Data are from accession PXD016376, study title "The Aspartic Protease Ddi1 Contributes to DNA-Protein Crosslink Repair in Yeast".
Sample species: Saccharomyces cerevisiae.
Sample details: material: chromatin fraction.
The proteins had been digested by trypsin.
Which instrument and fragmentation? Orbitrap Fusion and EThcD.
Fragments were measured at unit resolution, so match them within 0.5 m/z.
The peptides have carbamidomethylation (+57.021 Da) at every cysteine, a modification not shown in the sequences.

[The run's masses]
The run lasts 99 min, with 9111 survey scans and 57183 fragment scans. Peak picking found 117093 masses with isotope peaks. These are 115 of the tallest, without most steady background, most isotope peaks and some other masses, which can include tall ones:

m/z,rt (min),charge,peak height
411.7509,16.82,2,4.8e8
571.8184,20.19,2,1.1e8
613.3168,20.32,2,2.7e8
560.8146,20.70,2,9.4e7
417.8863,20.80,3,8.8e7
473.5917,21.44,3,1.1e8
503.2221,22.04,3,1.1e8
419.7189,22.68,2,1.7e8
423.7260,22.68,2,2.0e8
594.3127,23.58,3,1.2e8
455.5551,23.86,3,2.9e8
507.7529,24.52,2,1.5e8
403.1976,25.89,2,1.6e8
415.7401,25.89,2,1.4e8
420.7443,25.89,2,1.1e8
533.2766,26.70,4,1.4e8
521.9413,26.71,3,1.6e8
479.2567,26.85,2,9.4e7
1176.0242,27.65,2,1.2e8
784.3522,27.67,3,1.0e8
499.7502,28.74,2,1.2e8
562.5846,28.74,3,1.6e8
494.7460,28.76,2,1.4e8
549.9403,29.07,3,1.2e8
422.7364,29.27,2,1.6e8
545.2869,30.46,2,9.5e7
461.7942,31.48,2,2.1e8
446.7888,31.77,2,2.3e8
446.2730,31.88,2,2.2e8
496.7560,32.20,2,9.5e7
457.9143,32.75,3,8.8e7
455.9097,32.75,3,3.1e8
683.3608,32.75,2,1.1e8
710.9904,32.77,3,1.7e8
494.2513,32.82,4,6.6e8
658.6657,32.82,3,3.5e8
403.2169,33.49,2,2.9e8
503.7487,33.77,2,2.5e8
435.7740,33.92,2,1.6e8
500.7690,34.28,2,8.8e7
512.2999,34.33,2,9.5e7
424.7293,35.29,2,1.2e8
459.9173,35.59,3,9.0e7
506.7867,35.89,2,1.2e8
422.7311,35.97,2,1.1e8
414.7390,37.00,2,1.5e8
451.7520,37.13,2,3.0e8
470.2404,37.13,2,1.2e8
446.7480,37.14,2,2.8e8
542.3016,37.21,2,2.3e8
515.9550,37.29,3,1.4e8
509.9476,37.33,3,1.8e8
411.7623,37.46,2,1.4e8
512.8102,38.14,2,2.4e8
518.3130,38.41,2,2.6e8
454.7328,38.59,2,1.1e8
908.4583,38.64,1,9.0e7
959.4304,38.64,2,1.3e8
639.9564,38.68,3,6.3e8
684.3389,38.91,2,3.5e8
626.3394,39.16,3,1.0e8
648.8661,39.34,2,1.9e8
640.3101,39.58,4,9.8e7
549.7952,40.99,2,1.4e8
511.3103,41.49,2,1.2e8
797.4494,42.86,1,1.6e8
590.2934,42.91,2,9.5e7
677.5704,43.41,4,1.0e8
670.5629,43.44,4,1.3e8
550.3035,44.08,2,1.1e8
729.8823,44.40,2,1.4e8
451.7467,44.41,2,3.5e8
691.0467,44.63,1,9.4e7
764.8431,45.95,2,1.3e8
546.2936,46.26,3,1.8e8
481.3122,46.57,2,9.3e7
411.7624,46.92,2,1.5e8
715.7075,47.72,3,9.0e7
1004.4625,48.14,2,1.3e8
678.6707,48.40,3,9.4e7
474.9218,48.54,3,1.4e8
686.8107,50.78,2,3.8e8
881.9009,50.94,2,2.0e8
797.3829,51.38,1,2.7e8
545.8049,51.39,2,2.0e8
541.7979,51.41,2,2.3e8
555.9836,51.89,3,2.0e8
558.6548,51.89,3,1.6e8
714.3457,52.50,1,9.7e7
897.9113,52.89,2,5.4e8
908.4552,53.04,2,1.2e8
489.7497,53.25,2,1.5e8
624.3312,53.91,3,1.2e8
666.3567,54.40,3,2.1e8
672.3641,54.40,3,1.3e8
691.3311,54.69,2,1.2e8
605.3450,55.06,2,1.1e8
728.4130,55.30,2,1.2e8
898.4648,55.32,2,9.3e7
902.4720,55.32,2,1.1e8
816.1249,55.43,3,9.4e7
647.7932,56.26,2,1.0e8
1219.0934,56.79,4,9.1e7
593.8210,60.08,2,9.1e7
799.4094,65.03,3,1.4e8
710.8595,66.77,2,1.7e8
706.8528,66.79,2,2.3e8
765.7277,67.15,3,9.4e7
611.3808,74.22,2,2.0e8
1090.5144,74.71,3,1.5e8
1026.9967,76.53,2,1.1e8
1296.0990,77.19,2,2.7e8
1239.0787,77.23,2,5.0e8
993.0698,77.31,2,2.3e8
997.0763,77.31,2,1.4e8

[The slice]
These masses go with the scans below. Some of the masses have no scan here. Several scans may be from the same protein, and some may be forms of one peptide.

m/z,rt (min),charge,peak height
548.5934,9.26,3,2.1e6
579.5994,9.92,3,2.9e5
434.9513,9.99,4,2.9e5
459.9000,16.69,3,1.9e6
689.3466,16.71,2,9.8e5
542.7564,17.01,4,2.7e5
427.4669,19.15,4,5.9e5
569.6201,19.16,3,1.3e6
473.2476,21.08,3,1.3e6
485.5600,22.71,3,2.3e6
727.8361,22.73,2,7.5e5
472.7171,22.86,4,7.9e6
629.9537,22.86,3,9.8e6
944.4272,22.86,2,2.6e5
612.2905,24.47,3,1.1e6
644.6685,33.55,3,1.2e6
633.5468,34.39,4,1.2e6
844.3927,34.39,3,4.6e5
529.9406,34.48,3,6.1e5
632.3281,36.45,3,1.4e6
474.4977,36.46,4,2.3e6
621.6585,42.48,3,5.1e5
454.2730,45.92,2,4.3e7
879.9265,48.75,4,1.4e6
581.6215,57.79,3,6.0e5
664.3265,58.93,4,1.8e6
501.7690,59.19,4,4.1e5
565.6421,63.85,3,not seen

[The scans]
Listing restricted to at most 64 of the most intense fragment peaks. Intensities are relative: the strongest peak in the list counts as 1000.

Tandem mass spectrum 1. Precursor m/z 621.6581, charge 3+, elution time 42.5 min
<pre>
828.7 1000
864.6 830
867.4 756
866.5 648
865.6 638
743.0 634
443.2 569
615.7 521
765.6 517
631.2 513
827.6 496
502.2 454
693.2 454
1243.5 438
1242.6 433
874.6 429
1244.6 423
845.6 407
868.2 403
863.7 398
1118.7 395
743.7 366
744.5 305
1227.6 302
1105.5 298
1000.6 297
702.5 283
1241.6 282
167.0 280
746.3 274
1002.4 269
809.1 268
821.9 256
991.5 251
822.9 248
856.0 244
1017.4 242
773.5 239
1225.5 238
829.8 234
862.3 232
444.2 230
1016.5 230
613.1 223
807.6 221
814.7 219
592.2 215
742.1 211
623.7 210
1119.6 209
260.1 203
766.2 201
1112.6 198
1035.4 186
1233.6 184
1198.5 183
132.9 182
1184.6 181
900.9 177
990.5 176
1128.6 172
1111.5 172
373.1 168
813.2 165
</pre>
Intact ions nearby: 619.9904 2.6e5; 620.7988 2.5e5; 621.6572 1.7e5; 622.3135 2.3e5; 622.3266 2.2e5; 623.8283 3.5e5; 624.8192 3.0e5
Explained peaks:
y14++	773.5
z2 +EK	260.1
z3 +I	373.1
z5 +EE	631.2
z6 +D	746.3
z7 +K	874.6
z14++	765.6
z15++ +S	809.1
c6	592.2
c7 +T	693.2
c10 +ALL	990.5
c11 +K	1118.7
c12 +D	1233.6
z4 or y8++	502.2
c16++ or y16++	867.4
prec-H2O+++	615.7
Assignment: ETSGVTTALLKDEEIEK, firm, 99%
From: Mediator of RNA polymerase II transcription subunit 8 (MED8, P38304)

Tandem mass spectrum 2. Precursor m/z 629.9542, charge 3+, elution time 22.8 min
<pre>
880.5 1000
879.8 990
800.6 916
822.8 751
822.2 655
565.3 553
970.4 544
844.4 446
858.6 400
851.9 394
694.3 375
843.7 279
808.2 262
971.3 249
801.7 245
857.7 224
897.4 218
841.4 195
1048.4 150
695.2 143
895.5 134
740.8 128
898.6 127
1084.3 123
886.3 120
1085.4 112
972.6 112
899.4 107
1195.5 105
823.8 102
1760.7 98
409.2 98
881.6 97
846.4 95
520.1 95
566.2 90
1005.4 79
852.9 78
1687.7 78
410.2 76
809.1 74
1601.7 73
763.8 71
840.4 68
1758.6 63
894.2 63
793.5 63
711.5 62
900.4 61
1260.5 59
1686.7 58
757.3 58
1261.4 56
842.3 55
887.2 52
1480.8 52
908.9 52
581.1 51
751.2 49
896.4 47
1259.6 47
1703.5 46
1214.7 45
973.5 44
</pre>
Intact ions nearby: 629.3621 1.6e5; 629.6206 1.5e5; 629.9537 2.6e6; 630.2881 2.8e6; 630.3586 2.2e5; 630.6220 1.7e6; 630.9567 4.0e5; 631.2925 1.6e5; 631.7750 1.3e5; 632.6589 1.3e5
Explained peaks:
y12++	808.2
y13++ +S	851.9
z3 +YDK	409.2
z4 +R	565.3
z5 +E	694.3
z6 +F	841.4
z7 +E	970.4
z8 +N	1084.3
z12++	800.6
z13 +S	1686.7
z13++	844.4
c5	520.1
c9	1048.4
c10 +F	1195.5
c12++ +ER	740.8
c13++ +Y	822.8
c14++ or z14++	879.8
Assignment: NASTEERNEFERYDK, firm, 99%
From: Phosphomannomutase (SEC53, P07283)

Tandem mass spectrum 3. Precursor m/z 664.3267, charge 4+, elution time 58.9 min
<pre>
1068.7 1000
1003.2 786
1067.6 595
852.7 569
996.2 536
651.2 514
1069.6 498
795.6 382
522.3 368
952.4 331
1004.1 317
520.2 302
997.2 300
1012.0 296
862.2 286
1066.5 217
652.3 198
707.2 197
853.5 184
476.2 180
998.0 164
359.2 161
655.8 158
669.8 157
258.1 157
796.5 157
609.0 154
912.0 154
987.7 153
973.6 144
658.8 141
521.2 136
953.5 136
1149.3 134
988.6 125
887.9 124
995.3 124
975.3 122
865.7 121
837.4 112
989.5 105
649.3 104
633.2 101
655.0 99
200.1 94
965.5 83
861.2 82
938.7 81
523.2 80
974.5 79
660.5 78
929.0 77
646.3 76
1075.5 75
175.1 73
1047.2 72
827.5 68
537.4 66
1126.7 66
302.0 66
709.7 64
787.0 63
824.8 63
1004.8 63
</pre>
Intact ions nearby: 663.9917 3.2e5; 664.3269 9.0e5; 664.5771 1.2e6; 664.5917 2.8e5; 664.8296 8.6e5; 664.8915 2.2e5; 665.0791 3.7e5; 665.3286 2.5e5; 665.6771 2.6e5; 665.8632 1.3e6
Explained peaks:
y1 +R	175.1
y5	649.3
y18++	1075.5
z2 +VR	258.1
z4 +DF	520.2
z5 +L	633.2
z13++	795.6
z14++ +N	852.7
z16++ +GD	938.7
z17++ +E	1003.2
z18++ +E	1067.6
z19++ +Y	1149.3
c3 +RQG	359.2
c4 +Y	522.3
c5 +E	651.2
c7 +EG	837.4
c8 +D	952.4
c9 +N	1066.5
c15++	912.0
c17++ +SI	1012.0
c18++ +L	1068.7
Assignment: RQGYEEGDNLLYHETSILDFVR, firm, 99%
From: 27S pre-rRNA (guanosine(2922)-2'-O)-methyltransferase (SPB1, P25582)

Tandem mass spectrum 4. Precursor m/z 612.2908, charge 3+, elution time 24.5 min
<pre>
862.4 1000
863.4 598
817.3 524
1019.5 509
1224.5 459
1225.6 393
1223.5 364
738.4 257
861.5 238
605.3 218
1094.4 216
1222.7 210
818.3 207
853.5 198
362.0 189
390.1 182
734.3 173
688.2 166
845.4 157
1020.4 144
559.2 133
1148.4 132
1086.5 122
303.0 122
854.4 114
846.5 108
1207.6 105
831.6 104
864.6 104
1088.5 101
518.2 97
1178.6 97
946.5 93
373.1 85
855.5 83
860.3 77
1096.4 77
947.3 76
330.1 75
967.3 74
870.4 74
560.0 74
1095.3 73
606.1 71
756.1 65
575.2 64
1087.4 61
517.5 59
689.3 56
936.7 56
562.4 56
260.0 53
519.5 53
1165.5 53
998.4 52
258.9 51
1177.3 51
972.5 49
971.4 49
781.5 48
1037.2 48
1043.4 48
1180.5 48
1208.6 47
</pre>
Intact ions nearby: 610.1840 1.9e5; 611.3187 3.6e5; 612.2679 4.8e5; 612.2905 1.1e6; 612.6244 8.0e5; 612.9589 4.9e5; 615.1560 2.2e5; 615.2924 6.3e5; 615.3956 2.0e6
Explained peaks:
y4	575.2
z2 +EK	260.0
z4 +WL	559.2
z5 +E	688.2
z6 +E	817.3
z13++	845.4
c2 +ER	303.0
c3 +S	390.1
c4 +Q	518.2
c5 +S	605.3
c6 +E	734.3
c8 +RE	1019.5
c9 +E	1148.4
z3 or b3	373.1
y13++ or c13++	853.5
Assignment: ERSQSEREEEWLEK, firm, 99%
From: Nucleolar protein 16 (NOP16, P40007)

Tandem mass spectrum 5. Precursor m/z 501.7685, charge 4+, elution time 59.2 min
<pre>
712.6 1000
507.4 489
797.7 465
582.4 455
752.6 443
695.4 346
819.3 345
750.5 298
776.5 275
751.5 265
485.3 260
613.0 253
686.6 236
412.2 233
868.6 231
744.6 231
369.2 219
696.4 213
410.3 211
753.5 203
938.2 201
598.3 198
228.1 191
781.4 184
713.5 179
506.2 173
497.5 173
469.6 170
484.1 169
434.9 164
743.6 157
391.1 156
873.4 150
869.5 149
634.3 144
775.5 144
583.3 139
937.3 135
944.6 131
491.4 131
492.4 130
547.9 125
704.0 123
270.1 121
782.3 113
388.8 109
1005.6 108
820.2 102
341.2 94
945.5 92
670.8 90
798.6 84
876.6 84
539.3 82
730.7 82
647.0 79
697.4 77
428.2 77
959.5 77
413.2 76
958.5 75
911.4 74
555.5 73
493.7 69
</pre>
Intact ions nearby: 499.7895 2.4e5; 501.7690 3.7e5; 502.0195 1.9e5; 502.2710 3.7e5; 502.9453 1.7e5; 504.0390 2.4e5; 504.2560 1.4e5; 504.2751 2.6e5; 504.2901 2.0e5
Explained peaks:
y3 +PPK	341.2
y4 +S	428.2
y5 +G	485.3
y16++	876.6
z2 +PK	228.1
z4 +SP	412.2
z6 +LG	582.4
z7 +L	695.4
z9 +TD	911.4
z12++ +SII	613.0
z13++ +F	686.6
z14++ +Q	750.5
z15++ +H	819.3
z17++ +HV	937.3
b9++	539.3
b12++ +TDL	704.0
b13+++ +L	507.4
c2 +DH	270.1
c3 +V	369.2
c4 +H	506.2
c5 +Q	634.3
c6 +F	781.4
c9++ +SII	547.9
c12++ +TDL	712.6
c14++ +LG	797.7
c17++ +SPP	938.2
y6 or c10++	598.3
Assignment: DHVHQFSIITDLLGSPPK, firm, 99%
From: Mitogen-activated protein kinase HOG1 (HOG1, P32485)

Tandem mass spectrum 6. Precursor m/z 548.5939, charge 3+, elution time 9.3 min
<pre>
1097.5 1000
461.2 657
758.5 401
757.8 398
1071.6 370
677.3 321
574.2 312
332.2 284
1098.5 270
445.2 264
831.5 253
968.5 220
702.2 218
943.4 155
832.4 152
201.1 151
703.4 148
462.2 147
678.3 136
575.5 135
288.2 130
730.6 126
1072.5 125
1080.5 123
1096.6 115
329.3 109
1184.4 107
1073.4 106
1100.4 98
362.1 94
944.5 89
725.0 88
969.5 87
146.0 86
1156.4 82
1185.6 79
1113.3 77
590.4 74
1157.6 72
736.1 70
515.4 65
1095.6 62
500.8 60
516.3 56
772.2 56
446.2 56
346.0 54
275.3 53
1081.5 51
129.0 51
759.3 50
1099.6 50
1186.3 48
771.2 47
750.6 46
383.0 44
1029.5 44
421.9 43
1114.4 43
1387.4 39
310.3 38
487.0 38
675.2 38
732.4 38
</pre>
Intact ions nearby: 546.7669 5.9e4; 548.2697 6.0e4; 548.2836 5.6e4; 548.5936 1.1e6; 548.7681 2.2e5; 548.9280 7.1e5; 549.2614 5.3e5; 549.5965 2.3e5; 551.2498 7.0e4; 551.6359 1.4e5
Explained peaks:
y2 +QK	275.3
y3 +S	362.1
y5 +EV	590.4
y12++	758.5
z4	445.2
z5 +E	574.2
z6 +Q	702.2
z7 +E	831.5
z8 +H	968.5
z9 +E	1097.5
c1 +K	146.0
c2 +W	332.2
c5 +ESE	677.3
c7 +HE	943.4
c8 +Q	1071.6
c12++	757.8
c3 or y4	461.2
Assignment: KWESEHEQEVSQK, firm, 99%
From: Protein MLP1 (MLP1, Q02455)

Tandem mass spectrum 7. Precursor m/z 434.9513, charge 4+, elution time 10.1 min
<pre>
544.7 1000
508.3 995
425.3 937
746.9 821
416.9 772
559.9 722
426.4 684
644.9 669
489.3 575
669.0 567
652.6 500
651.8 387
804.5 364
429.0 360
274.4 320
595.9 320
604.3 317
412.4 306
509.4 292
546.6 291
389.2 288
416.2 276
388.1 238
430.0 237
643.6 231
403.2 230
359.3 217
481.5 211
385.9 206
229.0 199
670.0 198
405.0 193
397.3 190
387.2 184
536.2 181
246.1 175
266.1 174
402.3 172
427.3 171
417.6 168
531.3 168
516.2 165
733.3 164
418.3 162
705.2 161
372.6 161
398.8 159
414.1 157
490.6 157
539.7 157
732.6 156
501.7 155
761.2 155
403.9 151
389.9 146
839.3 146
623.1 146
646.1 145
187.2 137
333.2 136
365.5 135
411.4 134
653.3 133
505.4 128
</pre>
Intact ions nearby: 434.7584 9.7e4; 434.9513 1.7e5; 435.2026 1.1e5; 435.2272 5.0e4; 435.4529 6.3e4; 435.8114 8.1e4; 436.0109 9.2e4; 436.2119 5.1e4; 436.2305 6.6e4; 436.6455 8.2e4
Explained peaks:
y3 +RDK	418.3
y11++	644.9
z2 +DK	246.1
z3 +R	402.3
z4 +E	531.3
z6 +DD	761.2
z8++ +IS	481.5
b5	536.2
c11++	604.3
c12++ +E	669.0
c13++ +R	746.9
c14++ +D	804.5
a2	187.2
c9++ or y8++	489.3
Assignment: DVPHSSHISDDERDK, firm, 99%
From: Protein MLP1 (MLP1, Q02455)

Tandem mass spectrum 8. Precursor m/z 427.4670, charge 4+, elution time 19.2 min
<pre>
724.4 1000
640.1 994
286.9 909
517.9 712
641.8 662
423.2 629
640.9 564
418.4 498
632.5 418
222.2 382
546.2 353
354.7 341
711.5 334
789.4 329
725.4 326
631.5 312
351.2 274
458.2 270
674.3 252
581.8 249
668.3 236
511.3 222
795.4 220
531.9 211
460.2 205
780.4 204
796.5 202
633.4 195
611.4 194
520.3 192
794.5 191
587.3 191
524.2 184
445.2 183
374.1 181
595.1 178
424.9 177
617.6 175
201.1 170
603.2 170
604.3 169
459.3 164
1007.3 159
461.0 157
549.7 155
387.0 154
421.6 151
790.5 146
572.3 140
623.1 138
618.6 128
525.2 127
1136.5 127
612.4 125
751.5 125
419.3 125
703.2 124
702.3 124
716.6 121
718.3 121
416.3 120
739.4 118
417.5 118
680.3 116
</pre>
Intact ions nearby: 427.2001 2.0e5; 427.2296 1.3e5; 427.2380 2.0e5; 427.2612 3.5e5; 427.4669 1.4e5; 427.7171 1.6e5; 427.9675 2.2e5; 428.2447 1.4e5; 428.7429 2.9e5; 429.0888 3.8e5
Explained peaks:
z3 +NEK	374.1
z4 +A	445.2
z5 +T	546.2
z6 +Q	674.3
z9 +FAD	1007.3
z10 +E	1136.5
z12++ +RE	711.5
b12++	716.6
c4	572.3
c7++ +EFA	460.2
c8++ +D	517.9
c9++ +Q	581.8
c10++ +T	632.5
c13++ or z7	789.4
Assignment: RIREEFADQTANEK, firm, 99%
From: ISWI chromatin-remodeling complex ATPase ISW1 (ISW1, P38144)

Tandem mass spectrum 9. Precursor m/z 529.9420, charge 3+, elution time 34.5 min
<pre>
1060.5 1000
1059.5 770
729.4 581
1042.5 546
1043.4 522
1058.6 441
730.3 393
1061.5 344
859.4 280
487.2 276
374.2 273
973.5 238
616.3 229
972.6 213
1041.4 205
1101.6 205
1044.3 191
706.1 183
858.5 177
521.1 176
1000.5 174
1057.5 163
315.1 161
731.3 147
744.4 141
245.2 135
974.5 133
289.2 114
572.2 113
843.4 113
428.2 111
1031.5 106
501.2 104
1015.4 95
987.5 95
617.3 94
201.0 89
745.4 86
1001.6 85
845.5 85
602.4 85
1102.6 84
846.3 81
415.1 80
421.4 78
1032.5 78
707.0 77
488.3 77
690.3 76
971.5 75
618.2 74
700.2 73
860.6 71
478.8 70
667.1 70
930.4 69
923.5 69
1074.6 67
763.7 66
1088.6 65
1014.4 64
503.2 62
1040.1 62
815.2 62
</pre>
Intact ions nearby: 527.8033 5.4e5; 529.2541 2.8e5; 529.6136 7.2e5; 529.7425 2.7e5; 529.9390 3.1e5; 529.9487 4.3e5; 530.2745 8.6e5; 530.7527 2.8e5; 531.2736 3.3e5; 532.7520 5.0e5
Explained peaks:
y7	859.4
y8 +Q	987.5
y9 +S	1074.6
y10++ +E	602.4
z4	501.2
z5 +D	616.3
z6 +Q	744.4
z7 +V	843.4
z8 +Q	971.5
z9 +S	1058.6
b6	729.4
c2 +RD	289.2
c7	845.5
c8 +Q	973.5
c8++	487.2
c9 +D	1088.6
Assignment: RDLESQVQDLQTR, firm, 99%
From: Protein MLP1 (MLP1, Q02455)

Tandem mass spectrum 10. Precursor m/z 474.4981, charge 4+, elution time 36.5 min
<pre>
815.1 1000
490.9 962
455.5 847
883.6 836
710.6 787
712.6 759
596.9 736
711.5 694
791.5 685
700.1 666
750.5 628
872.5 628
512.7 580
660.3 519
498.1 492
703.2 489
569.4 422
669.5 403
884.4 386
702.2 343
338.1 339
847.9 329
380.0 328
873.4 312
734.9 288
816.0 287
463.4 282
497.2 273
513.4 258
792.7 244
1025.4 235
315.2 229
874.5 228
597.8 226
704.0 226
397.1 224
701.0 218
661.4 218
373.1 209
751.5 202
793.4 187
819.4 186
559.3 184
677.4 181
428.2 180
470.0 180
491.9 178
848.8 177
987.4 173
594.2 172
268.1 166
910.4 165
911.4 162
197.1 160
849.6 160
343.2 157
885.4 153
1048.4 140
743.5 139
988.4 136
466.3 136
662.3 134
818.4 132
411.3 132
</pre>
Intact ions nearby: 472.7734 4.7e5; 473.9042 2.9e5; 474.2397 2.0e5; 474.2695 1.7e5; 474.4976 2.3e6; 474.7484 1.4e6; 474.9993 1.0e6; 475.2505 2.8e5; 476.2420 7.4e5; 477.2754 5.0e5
Explained peaks:
y8++	463.4
y10++ +PD	569.4
y10+++	380.0
y12++ +TD	677.4
z2 +HK	268.1
z3 +E	397.1
z4 +T	498.1
z8++	455.5
z9++ +D	512.7
z12++ +TDP	669.5
z13++ +M	734.9
z14++ +L	791.5
z15++ +L	847.9
b4	411.3
c3 +LAL	315.2
c4 +L	428.2
c5 +M	559.3
c6 +T	660.3
c8 +DP	872.5
c9 +D	987.4
c13++	700.1
c14++ +T	750.5
c15++ +E	815.1
y4-NH3	497.2
c16++ or z16++	883.6
prec-H2O++++	470.0
Assignment: LALLMTDPDAPSRTEHK, firm, 99%
From: Uncharacterized protein YLR179C (YLR179C, Q06252)

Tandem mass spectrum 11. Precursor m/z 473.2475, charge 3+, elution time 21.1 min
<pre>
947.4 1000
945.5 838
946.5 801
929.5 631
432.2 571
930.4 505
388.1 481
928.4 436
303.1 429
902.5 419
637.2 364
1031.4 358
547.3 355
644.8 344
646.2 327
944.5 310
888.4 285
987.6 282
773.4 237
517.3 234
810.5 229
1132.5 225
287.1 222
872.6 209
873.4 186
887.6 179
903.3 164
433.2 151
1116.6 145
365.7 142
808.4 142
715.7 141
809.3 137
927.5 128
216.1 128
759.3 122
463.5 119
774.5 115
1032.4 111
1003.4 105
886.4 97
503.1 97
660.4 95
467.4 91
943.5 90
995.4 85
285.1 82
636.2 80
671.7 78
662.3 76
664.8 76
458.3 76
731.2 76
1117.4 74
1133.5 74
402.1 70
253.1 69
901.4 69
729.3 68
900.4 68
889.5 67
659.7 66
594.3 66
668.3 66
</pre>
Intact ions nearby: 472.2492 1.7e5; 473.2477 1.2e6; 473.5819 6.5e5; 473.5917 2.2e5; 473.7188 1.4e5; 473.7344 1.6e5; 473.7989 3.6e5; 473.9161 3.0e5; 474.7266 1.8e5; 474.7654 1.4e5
Explained peaks:
y5	662.3
y7 +LL	888.4
y8 +D	1003.4
z2 +RK	287.1
z3 +T	388.1
z4 +E	517.3
z5 +E	646.2
z6 +L	759.3
z7 +L	872.6
z8 +D	987.6
z9 +E	1116.6
z10++ +R	637.2
c2 +ER	303.1
c3 +E	432.2
c4 +D	547.3
c5 +L	660.4
c6 +L	773.4
c7 +E	902.5
c8 +E	1031.4
c10++ or y10++	644.8
c9 or y9	1132.5
prec-H2O+++	467.4
Assignment: EREDLLEETRK, firm, 99%
From: Protein MLP1 (MLP1, Q02455)

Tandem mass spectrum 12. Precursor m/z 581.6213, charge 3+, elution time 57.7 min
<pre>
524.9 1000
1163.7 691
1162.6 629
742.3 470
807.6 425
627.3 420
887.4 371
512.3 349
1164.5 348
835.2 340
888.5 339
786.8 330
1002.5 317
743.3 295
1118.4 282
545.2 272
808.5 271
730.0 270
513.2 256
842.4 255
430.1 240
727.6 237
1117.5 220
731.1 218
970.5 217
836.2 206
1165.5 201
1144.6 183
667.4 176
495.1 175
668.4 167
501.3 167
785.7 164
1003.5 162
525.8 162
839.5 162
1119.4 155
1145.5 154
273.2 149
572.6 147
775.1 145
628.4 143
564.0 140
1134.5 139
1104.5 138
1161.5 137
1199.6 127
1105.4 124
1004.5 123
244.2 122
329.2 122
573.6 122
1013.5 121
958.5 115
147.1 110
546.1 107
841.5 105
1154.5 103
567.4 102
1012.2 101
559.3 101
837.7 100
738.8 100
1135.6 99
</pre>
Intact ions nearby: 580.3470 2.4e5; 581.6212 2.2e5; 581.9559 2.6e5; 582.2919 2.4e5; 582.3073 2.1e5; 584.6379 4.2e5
Explained peaks:
y1 +K	147.1
y8++	567.4
y11++ +LND	738.8
y12++ +P	786.8
y12+++	524.9
z2 +LK	244.2
z4 +DW	545.2
z6 +RW	887.4
z7 +D	1002.5
z8 +D	1117.5
z8++	559.3
z13++	835.2
c5	512.3
c6 +D	627.3
c7 +D	742.3
c9 +DR	1013.5
c10 +W	1199.6
c13++ +DWL	807.6
Assignment: GIPLNDDDRWDWLK, firm, 99%
From: Probable gluconokinase (YDR248C, Q03786)

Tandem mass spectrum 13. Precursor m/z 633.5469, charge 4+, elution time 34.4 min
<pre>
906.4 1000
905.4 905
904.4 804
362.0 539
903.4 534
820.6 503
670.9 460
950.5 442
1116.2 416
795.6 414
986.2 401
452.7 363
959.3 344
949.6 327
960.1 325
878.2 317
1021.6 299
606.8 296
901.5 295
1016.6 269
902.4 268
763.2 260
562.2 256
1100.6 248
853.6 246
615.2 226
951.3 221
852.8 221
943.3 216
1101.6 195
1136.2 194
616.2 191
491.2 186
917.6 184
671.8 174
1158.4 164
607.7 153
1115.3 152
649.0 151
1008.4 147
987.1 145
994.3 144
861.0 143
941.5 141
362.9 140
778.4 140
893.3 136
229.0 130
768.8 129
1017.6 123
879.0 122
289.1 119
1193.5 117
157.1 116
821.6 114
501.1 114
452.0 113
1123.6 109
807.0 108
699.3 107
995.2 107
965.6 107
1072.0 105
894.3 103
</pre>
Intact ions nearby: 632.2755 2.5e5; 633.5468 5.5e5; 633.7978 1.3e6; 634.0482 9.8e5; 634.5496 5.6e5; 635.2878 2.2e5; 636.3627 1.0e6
Explained peaks:
y15++	861.0
y20++	1123.6
z5	501.1
z6 +N	615.2
z7 +Y	778.4
z8 +D	893.3
z9 +D	1008.4
z14++	795.6
z15++ +D	852.8
z16++ +E	917.6
z17++ +H	986.2
z18++ +A	1021.6
z19++ +T	1072.0
b2 +ID	229.0
c5	491.2
c6 +A	562.2
c7 +H	699.3
c9 +ED	943.3
c11++ +RI	606.8
c12++ +Q	670.9
c15++ +AID	820.6
c16++ +D	878.2
c17++ +Y	959.3
c18++ +N	1016.6
c20++ +AP	1100.6
Assignment: IDGSTAHEDRIQAIDDYNAPDSK, firm, 99%
From: ISWI chromatin-remodeling complex ATPase ISW1 (ISW1, P38144)

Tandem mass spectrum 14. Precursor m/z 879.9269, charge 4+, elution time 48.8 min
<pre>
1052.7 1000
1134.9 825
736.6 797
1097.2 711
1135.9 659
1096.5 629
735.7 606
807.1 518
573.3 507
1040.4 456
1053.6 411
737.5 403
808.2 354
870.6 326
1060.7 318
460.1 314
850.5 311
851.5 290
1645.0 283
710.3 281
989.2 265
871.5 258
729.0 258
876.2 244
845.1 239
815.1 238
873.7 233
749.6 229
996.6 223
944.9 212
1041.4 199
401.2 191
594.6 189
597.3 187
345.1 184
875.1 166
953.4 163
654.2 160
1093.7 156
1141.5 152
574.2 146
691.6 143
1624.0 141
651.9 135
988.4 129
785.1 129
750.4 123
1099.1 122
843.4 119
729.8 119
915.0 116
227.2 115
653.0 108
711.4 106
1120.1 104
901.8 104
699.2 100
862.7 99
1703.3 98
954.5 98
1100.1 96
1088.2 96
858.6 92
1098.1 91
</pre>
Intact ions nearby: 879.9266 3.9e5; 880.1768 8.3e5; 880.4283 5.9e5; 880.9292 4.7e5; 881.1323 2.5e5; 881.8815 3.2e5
Explained peaks:
y15++	858.6
y16++ +L	915.0
y17++ +Y	996.6
y18++ +Q	1060.7
y19+++ +S	736.6
z3 +ERI	401.2
z5 +AT	573.3
z14++	807.1
z15++ +S	850.5
z17++ +YL	988.4
z18++ +Q	1052.7
b15++	845.1
b17++ +LS	944.9
c3 +VNN	345.1
c4 +D	460.1
c5 +H	597.3
c6 +I	710.3
c8 +NE	953.4
c9 +S	1040.4
c10 +T	1141.5
c30+++ or z30+++	1134.9
Assignment: VNNDHINESTVSSQYLSDDNELSLRPATERI, firm, 99%
From: Transposon Ty2-LR2 Gag polyprotein (TY2A-LR2, P0C2J6) (or a close relative)

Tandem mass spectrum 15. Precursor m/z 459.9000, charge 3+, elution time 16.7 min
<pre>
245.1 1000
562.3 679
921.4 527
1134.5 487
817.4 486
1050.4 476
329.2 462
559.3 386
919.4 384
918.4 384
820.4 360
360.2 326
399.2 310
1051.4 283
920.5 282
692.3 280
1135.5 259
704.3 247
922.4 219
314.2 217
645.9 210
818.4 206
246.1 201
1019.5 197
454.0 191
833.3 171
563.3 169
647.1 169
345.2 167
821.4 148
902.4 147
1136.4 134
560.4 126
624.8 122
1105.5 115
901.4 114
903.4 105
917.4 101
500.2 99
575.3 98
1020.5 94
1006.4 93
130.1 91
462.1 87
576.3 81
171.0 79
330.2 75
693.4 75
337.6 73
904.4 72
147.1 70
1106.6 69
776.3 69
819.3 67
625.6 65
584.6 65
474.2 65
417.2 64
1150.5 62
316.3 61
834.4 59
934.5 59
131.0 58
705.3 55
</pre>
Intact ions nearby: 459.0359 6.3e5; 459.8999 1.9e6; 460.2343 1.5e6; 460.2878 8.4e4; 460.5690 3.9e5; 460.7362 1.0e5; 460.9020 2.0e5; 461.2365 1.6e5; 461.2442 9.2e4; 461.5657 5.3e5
Explained peaks:
y1 +K	147.1
y3 +VV	345.2
y4 +E	474.2
y5 +T	575.3
y6 +E	704.3
y7 +E	833.3
y7++	417.2
y8 +T	934.5
y10 +DT	1150.5
z3 +VVK	329.2
z5 +TE	559.3
z7 +EE	817.4
z8 +T	918.4
z9 +T	1019.5
z10 +D	1134.5
z11++ +R	645.9
c2 +AR	245.1
c3 +D	360.2
c5 +TT	562.3
c7 +EE	820.4
c8 +T	921.4
c9 +E	1050.4
c11++ +VV	624.8
y1-NH3	130.1
prec-H2O+++	454.0
Assignment: ARDTTEETEVVK, firm, 99%
From: Nucleolar protein 16 (NOP16, P40007)

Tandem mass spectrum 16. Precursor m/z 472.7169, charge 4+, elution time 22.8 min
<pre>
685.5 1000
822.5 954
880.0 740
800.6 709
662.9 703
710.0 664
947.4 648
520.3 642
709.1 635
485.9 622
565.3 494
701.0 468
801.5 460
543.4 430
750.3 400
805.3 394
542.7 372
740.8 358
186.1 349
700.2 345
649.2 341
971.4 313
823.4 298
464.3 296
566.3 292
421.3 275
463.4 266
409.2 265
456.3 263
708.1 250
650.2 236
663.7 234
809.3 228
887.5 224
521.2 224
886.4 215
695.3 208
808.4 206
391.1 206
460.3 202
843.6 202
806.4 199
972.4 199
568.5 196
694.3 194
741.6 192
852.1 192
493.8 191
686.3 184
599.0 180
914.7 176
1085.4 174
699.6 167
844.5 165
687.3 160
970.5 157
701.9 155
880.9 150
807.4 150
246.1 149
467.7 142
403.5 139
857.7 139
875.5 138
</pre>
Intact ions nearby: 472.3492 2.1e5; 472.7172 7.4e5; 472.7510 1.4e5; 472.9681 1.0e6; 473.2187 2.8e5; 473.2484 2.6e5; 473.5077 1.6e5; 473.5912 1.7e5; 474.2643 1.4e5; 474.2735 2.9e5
The same neutral mass as scan 2, in a different charge state and at about the same time. The peaks in common include that scan's c13++, y12++, y13++, z3, z4, z5, z7 and z12++.
Explained peaks:
y7++	493.8
y12++	808.4
y13++ +S	852.1
y14++ +A	887.5
z2 +DK	246.1
z3 +Y	409.2
z4 +R	565.3
z5 +E	694.3
z7 +EF	970.5
z7++	485.9
z8++ +N	542.7
z10++ +ER	685.5
z11++ +E	750.3
z12++ +T	800.6
b2 +NA	186.1
c4	391.1
c5 +E	520.3
c6 +E	649.2
c7 +R	805.3
c8++ +N	460.3
c11++ +EFE	662.9
c12++ +R	740.8
c13++ +Y	822.5
c14++ +D	880.0
Assignment: NASTEERNEFERYDK, firm, 99%
From: Phosphomannomutase (SEC53, P07283)

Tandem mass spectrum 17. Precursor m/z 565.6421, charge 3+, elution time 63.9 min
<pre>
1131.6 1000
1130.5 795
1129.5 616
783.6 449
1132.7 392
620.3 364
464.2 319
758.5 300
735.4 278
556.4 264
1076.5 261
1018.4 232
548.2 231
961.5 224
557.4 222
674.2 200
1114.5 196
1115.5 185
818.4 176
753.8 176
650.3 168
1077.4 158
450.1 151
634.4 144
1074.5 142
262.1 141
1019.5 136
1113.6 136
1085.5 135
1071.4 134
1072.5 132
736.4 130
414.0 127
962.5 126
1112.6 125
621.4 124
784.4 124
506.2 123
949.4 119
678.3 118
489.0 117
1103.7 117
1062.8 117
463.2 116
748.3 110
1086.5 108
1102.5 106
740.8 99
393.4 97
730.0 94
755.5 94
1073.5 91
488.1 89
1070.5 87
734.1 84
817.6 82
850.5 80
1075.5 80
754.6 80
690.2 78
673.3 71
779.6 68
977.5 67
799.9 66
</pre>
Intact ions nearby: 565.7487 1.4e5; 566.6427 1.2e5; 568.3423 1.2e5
Explained peaks:
y2 +DK	262.1
y5 +QLF	650.3
y8 +DVL	977.5
z4	506.2
z5 +Q	634.4
z8 +DVL	961.5
z9 +D	1076.5
z11++ +LR	673.3
z12++ +I	730.0
z13++ +G	758.5
c4	464.2
c5 +R	620.3
c6 +D	735.4
c7 +D	850.5
c8 +V	949.4
c13++	783.6
Assignment: YGILRDDVLQLFDK, firm, 99%
From: GTPase-activating protein BEM3 (BEM3, P32873)

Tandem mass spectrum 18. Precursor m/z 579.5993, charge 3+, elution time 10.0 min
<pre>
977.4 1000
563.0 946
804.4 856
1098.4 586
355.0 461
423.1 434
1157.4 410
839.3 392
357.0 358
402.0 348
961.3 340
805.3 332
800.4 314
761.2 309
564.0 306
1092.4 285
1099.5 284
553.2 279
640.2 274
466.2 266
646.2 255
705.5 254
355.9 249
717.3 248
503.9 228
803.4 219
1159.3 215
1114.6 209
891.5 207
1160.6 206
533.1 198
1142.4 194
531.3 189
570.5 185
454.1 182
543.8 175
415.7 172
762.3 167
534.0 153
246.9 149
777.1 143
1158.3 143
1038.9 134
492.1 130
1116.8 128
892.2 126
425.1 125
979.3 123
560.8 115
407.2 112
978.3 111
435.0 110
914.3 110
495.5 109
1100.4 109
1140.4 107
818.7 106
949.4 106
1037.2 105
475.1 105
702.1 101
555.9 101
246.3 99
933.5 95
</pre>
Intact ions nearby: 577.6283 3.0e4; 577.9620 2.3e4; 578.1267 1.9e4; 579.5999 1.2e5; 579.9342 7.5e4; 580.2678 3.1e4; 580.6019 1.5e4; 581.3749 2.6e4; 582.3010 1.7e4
Same neutral mass as scan 7, at another charge and at about the same time. Recurring here: scan 7's c14++, z3, z4 and z6.
Explained peaks:
z3 +RDK	402.0
z4 +E	531.3
z5 +D	646.2
z6 +D	761.2
z8 +IS	961.3
z9 +H	1098.4
z12++ +HSS	705.5
z14++ +VP	803.4
c4	466.2
c5 +S	553.2
c6 +S	640.2
c9 +HIS	977.4
c10 +D	1092.4
c14++	804.4
Assignment: DVPHSSHISDDERDK, firm, 99%
From: Protein MLP1 (MLP1, Q02455)

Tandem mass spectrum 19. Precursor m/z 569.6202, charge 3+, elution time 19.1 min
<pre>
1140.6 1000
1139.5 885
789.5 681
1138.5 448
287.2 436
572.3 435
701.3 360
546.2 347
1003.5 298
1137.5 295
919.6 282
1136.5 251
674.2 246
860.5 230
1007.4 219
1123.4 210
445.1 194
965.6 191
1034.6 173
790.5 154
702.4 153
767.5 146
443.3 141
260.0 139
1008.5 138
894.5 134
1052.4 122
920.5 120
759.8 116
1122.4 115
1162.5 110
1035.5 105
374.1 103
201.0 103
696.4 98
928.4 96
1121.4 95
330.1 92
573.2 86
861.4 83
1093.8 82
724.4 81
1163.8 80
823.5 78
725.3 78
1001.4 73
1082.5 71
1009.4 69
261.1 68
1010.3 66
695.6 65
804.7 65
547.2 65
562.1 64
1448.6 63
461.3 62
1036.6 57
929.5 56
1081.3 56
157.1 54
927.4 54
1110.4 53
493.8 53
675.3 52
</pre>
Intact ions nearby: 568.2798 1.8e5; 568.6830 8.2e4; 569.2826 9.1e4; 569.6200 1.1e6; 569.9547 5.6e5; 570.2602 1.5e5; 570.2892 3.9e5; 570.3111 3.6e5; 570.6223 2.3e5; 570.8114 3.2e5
Same neutral mass as scan 8, in a different charge state and at about the same time. Recurring here: scan 8's c4, z3, z4, z5, z6, z9 and z10.
Explained peaks:
y4	461.3
z2 +EK	260.0
z3 +N	374.1
z4 +A	445.1
z5 +T	546.2
z6 +Q	674.2
z8 +AD	860.5
z9 +F	1007.4
z10 +E	1136.5
c2 +RI	287.2
c3 +R	443.3
c4 +E	572.3
c5 +E	701.3
c7 +FA	919.6
c8 +D	1034.6
c9 +Q	1162.5
c12 +TAN	1448.6
c13++ +E	789.5
Assignment: RIREEFADQTANEK, firm, 99%
From: ISWI chromatin-remodeling complex ATPase ISW1 (ISW1, P38144)

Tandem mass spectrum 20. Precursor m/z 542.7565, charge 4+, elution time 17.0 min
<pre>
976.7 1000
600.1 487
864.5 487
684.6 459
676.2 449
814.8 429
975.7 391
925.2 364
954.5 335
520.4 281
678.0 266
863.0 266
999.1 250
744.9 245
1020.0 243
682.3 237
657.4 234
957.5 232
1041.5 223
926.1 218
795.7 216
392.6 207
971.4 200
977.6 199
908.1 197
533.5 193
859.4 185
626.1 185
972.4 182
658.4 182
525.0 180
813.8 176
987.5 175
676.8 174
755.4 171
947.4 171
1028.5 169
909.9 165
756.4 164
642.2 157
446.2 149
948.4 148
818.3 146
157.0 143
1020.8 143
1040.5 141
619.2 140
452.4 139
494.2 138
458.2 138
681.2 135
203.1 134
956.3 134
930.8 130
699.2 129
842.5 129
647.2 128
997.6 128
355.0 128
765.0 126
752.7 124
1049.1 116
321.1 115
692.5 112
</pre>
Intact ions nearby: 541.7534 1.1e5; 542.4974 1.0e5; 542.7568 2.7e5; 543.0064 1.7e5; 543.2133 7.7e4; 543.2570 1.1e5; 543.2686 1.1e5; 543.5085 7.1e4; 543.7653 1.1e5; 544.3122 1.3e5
Explained peaks:
y4	458.2
y9	987.5
y9++	494.2
y12++ +ENH	684.6
z3 +HSK	355.0
z6 +SIS	642.2
z7 +I	755.4
z9 +DT	971.4
z12++ +ENH	676.2
z13++ +H	744.9
z14++ +T	795.7
z15++ +Q	859.4
z16++ +M	925.2
z17++ +T	975.7
b2 +TT	203.1
c3 +TTT	321.1
c6 +MQT	681.2
c7 +H	818.3
c8 +E	947.4
c10++ +NH	600.1
c11++ +D	657.4
c15++	864.5
c16++ +S	908.1
c17++ +H	976.7
c18++ +S	1020.0
Assignment: TTTMQTHENHDTISISHSK, firm, 99%
From: Protein NUD1 (NUD1, P32336)

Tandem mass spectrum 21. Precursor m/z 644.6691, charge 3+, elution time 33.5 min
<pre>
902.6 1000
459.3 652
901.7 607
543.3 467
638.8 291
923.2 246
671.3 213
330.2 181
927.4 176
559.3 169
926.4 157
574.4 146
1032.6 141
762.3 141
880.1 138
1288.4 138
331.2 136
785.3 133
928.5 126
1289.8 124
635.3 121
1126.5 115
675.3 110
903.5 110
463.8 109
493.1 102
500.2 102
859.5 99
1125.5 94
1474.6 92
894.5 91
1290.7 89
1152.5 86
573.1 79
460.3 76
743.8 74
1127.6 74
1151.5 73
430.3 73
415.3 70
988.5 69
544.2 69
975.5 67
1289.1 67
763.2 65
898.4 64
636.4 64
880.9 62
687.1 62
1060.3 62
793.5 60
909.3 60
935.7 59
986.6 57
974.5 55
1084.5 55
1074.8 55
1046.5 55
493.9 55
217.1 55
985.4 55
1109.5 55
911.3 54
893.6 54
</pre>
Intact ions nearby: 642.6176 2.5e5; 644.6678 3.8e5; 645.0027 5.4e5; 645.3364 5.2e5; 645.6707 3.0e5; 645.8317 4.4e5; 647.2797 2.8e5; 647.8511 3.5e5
Explained peaks:
y5	559.3
y9	974.5
z3 +AEK	331.2
z5 +LV	543.3
z6 +Q	671.3
z14	1474.6
z17++ +KIE	923.2
c2 +AK	217.1
c3 +I	330.2
c4 +E	459.3
c5 +D	574.4
c6 +T	675.3
c7 +S	762.3
c9 +NV	975.5
c10 +G	1032.6
c17++	901.7
prec-H2O+++	638.8
Assignment: AKIEDTSNVGTEQLVAEK, firm, 99%
From: ISWI chromatin-remodeling complex ATPase ISW1 (ISW1, P38144)

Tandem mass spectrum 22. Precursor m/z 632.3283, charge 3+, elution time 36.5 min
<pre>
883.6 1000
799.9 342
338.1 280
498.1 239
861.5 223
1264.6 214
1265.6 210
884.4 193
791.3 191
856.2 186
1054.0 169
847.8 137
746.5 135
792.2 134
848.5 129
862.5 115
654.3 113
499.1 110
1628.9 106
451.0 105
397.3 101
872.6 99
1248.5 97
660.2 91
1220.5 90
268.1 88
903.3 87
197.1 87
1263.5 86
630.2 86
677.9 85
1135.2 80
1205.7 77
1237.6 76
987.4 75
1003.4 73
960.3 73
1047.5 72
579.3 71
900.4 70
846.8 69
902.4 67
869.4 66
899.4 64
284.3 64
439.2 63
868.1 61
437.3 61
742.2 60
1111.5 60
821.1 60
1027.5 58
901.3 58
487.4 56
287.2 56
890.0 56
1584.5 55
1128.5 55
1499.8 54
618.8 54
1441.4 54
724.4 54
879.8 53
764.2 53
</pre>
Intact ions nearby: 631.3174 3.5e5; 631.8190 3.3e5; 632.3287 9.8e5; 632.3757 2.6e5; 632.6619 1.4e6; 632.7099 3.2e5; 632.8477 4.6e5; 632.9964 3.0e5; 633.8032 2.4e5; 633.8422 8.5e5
Same neutral mass as scan 10, at another charge and at about the same time. Shared peaks include that scan's c6, c8, z2, z3, z4, z14++ and z15++.
Explained peaks:
y2 +HK	284.3
y15++	856.2
z2 +HK	268.1
z3 +E	397.3
z4 +T	498.1
z5 +R	654.3
z14++	791.3
z15++ +L	847.8
c6	660.2
c8 +DP	872.6
c14	1499.8
c15 +E	1628.9
c16++ or z16++	883.6
Assignment: LALLMTDPDAPSRTEHK, firm, 99%
From: Uncharacterized protein YLR179C (YLR179C, Q06252)

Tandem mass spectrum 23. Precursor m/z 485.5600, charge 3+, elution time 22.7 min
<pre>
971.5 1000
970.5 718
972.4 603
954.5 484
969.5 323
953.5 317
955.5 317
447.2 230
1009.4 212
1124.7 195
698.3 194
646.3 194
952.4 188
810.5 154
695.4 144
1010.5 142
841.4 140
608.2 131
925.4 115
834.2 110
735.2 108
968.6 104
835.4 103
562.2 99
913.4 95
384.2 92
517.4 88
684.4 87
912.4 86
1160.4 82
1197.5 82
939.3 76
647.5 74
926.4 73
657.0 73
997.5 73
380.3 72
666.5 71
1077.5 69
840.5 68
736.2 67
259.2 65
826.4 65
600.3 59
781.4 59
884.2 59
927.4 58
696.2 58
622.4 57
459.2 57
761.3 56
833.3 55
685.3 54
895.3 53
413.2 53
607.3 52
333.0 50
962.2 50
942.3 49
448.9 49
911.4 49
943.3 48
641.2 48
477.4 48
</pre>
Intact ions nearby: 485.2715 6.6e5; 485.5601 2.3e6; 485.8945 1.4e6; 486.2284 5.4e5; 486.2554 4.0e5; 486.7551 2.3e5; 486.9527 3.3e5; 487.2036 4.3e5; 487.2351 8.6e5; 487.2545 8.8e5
Explained peaks:
y10+++	384.2
z2 +KK	259.2
z4 +EE	517.4
z5 +E	646.3
z6 +D	761.3
z12++	684.4
c4	380.3
c6 +DI	608.2
c7 +S	695.4
c8 +D	810.5
c9 +E	939.3
c11 +EE	1197.5
Assignment: AAYGDISDEEEKK, good, 90%
From: ISWI chromatin-remodeling complex ATPase ISW1 (ISW1, P38144)

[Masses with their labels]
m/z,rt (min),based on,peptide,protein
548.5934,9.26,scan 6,KWESEHEQEVSQK,MLP1
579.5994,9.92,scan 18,DVPHSSHISDDERDK,MLP1
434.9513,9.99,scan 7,DVPHSSHISDDERDK,MLP1
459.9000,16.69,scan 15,ARDTTEETEVVK,NOP16
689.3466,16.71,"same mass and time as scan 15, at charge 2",ARDTTEETEVVK,NOP16
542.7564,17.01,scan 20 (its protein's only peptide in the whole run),TTTMQTHENHDTISISHSK,NUD1 (rests on one peptide)
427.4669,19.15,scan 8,RIREEFADQTANEK,ISW1
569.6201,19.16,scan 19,RIREEFADQTANEK,ISW1
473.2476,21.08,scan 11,EREDLLEETRK,MLP1
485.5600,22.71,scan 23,AAYGDISDEEEKK,ISW1
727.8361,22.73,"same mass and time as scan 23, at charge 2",AAYGDISDEEEKK,ISW1
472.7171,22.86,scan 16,NASTEERNEFERYDK,SEC53
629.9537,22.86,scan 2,NASTEERNEFERYDK,SEC53
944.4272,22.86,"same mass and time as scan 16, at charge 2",NASTEERNEFERYDK,SEC53
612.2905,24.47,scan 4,ERSQSEREEEWLEK,NOP16
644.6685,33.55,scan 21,AKIEDTSNVGTEQLVAEK,ISW1
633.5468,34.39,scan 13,IDGSTAHEDRIQAIDDYNAPDSK,ISW1
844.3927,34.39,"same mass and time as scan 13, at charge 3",IDGSTAHEDRIQAIDDYNAPDSK,ISW1
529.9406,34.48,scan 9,RDLESQVQDLQTR,MLP1
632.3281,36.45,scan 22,LALLMTDPDAPSRTEHK,YLR179C
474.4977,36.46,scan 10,LALLMTDPDAPSRTEHK,YLR179C
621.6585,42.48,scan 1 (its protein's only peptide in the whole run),ETSGVTTALLKDEEIEK,MED8 (rests on one peptide)
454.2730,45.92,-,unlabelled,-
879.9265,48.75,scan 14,VNNDHINESTVSSQYLSDDNELSLRPATERI,TY2A-LR2 (or a close relative)
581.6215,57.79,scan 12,GIPLNDDDRWDWLK,YDR248C
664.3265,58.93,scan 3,RQGYEEGDNLLYHETSILDFVR,SPB1
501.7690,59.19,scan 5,DHVHQFSIITDLLGSPPK,HOG1
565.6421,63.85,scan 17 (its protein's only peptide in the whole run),YGILRDDVLQLFDK,BEM3 (rests on one peptide)

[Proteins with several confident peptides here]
- Scans 4 and 15: 2 peptides of Nucleolar protein 16 (NOP16, P40007). These scans cover residues 149-160 and 174-187 of its 231 residues.
- Scans 6, 7, 9, 11 and 18: 4 peptides of Protein MLP1 (MLP1, Q02455). These scans cover residues 634-646, 793-803, 1508-1520 and 1605-1619 of its 1875 residues.
- Scans 8, 13, 19, 21 and 23: 4 peptides of ISWI chromatin-remodeling complex ATPase ISW1 (ISW1, P38144). These scans cover residues 548-570, 840-852, 1080-1093 and 1104-1121 of its 1129 residues.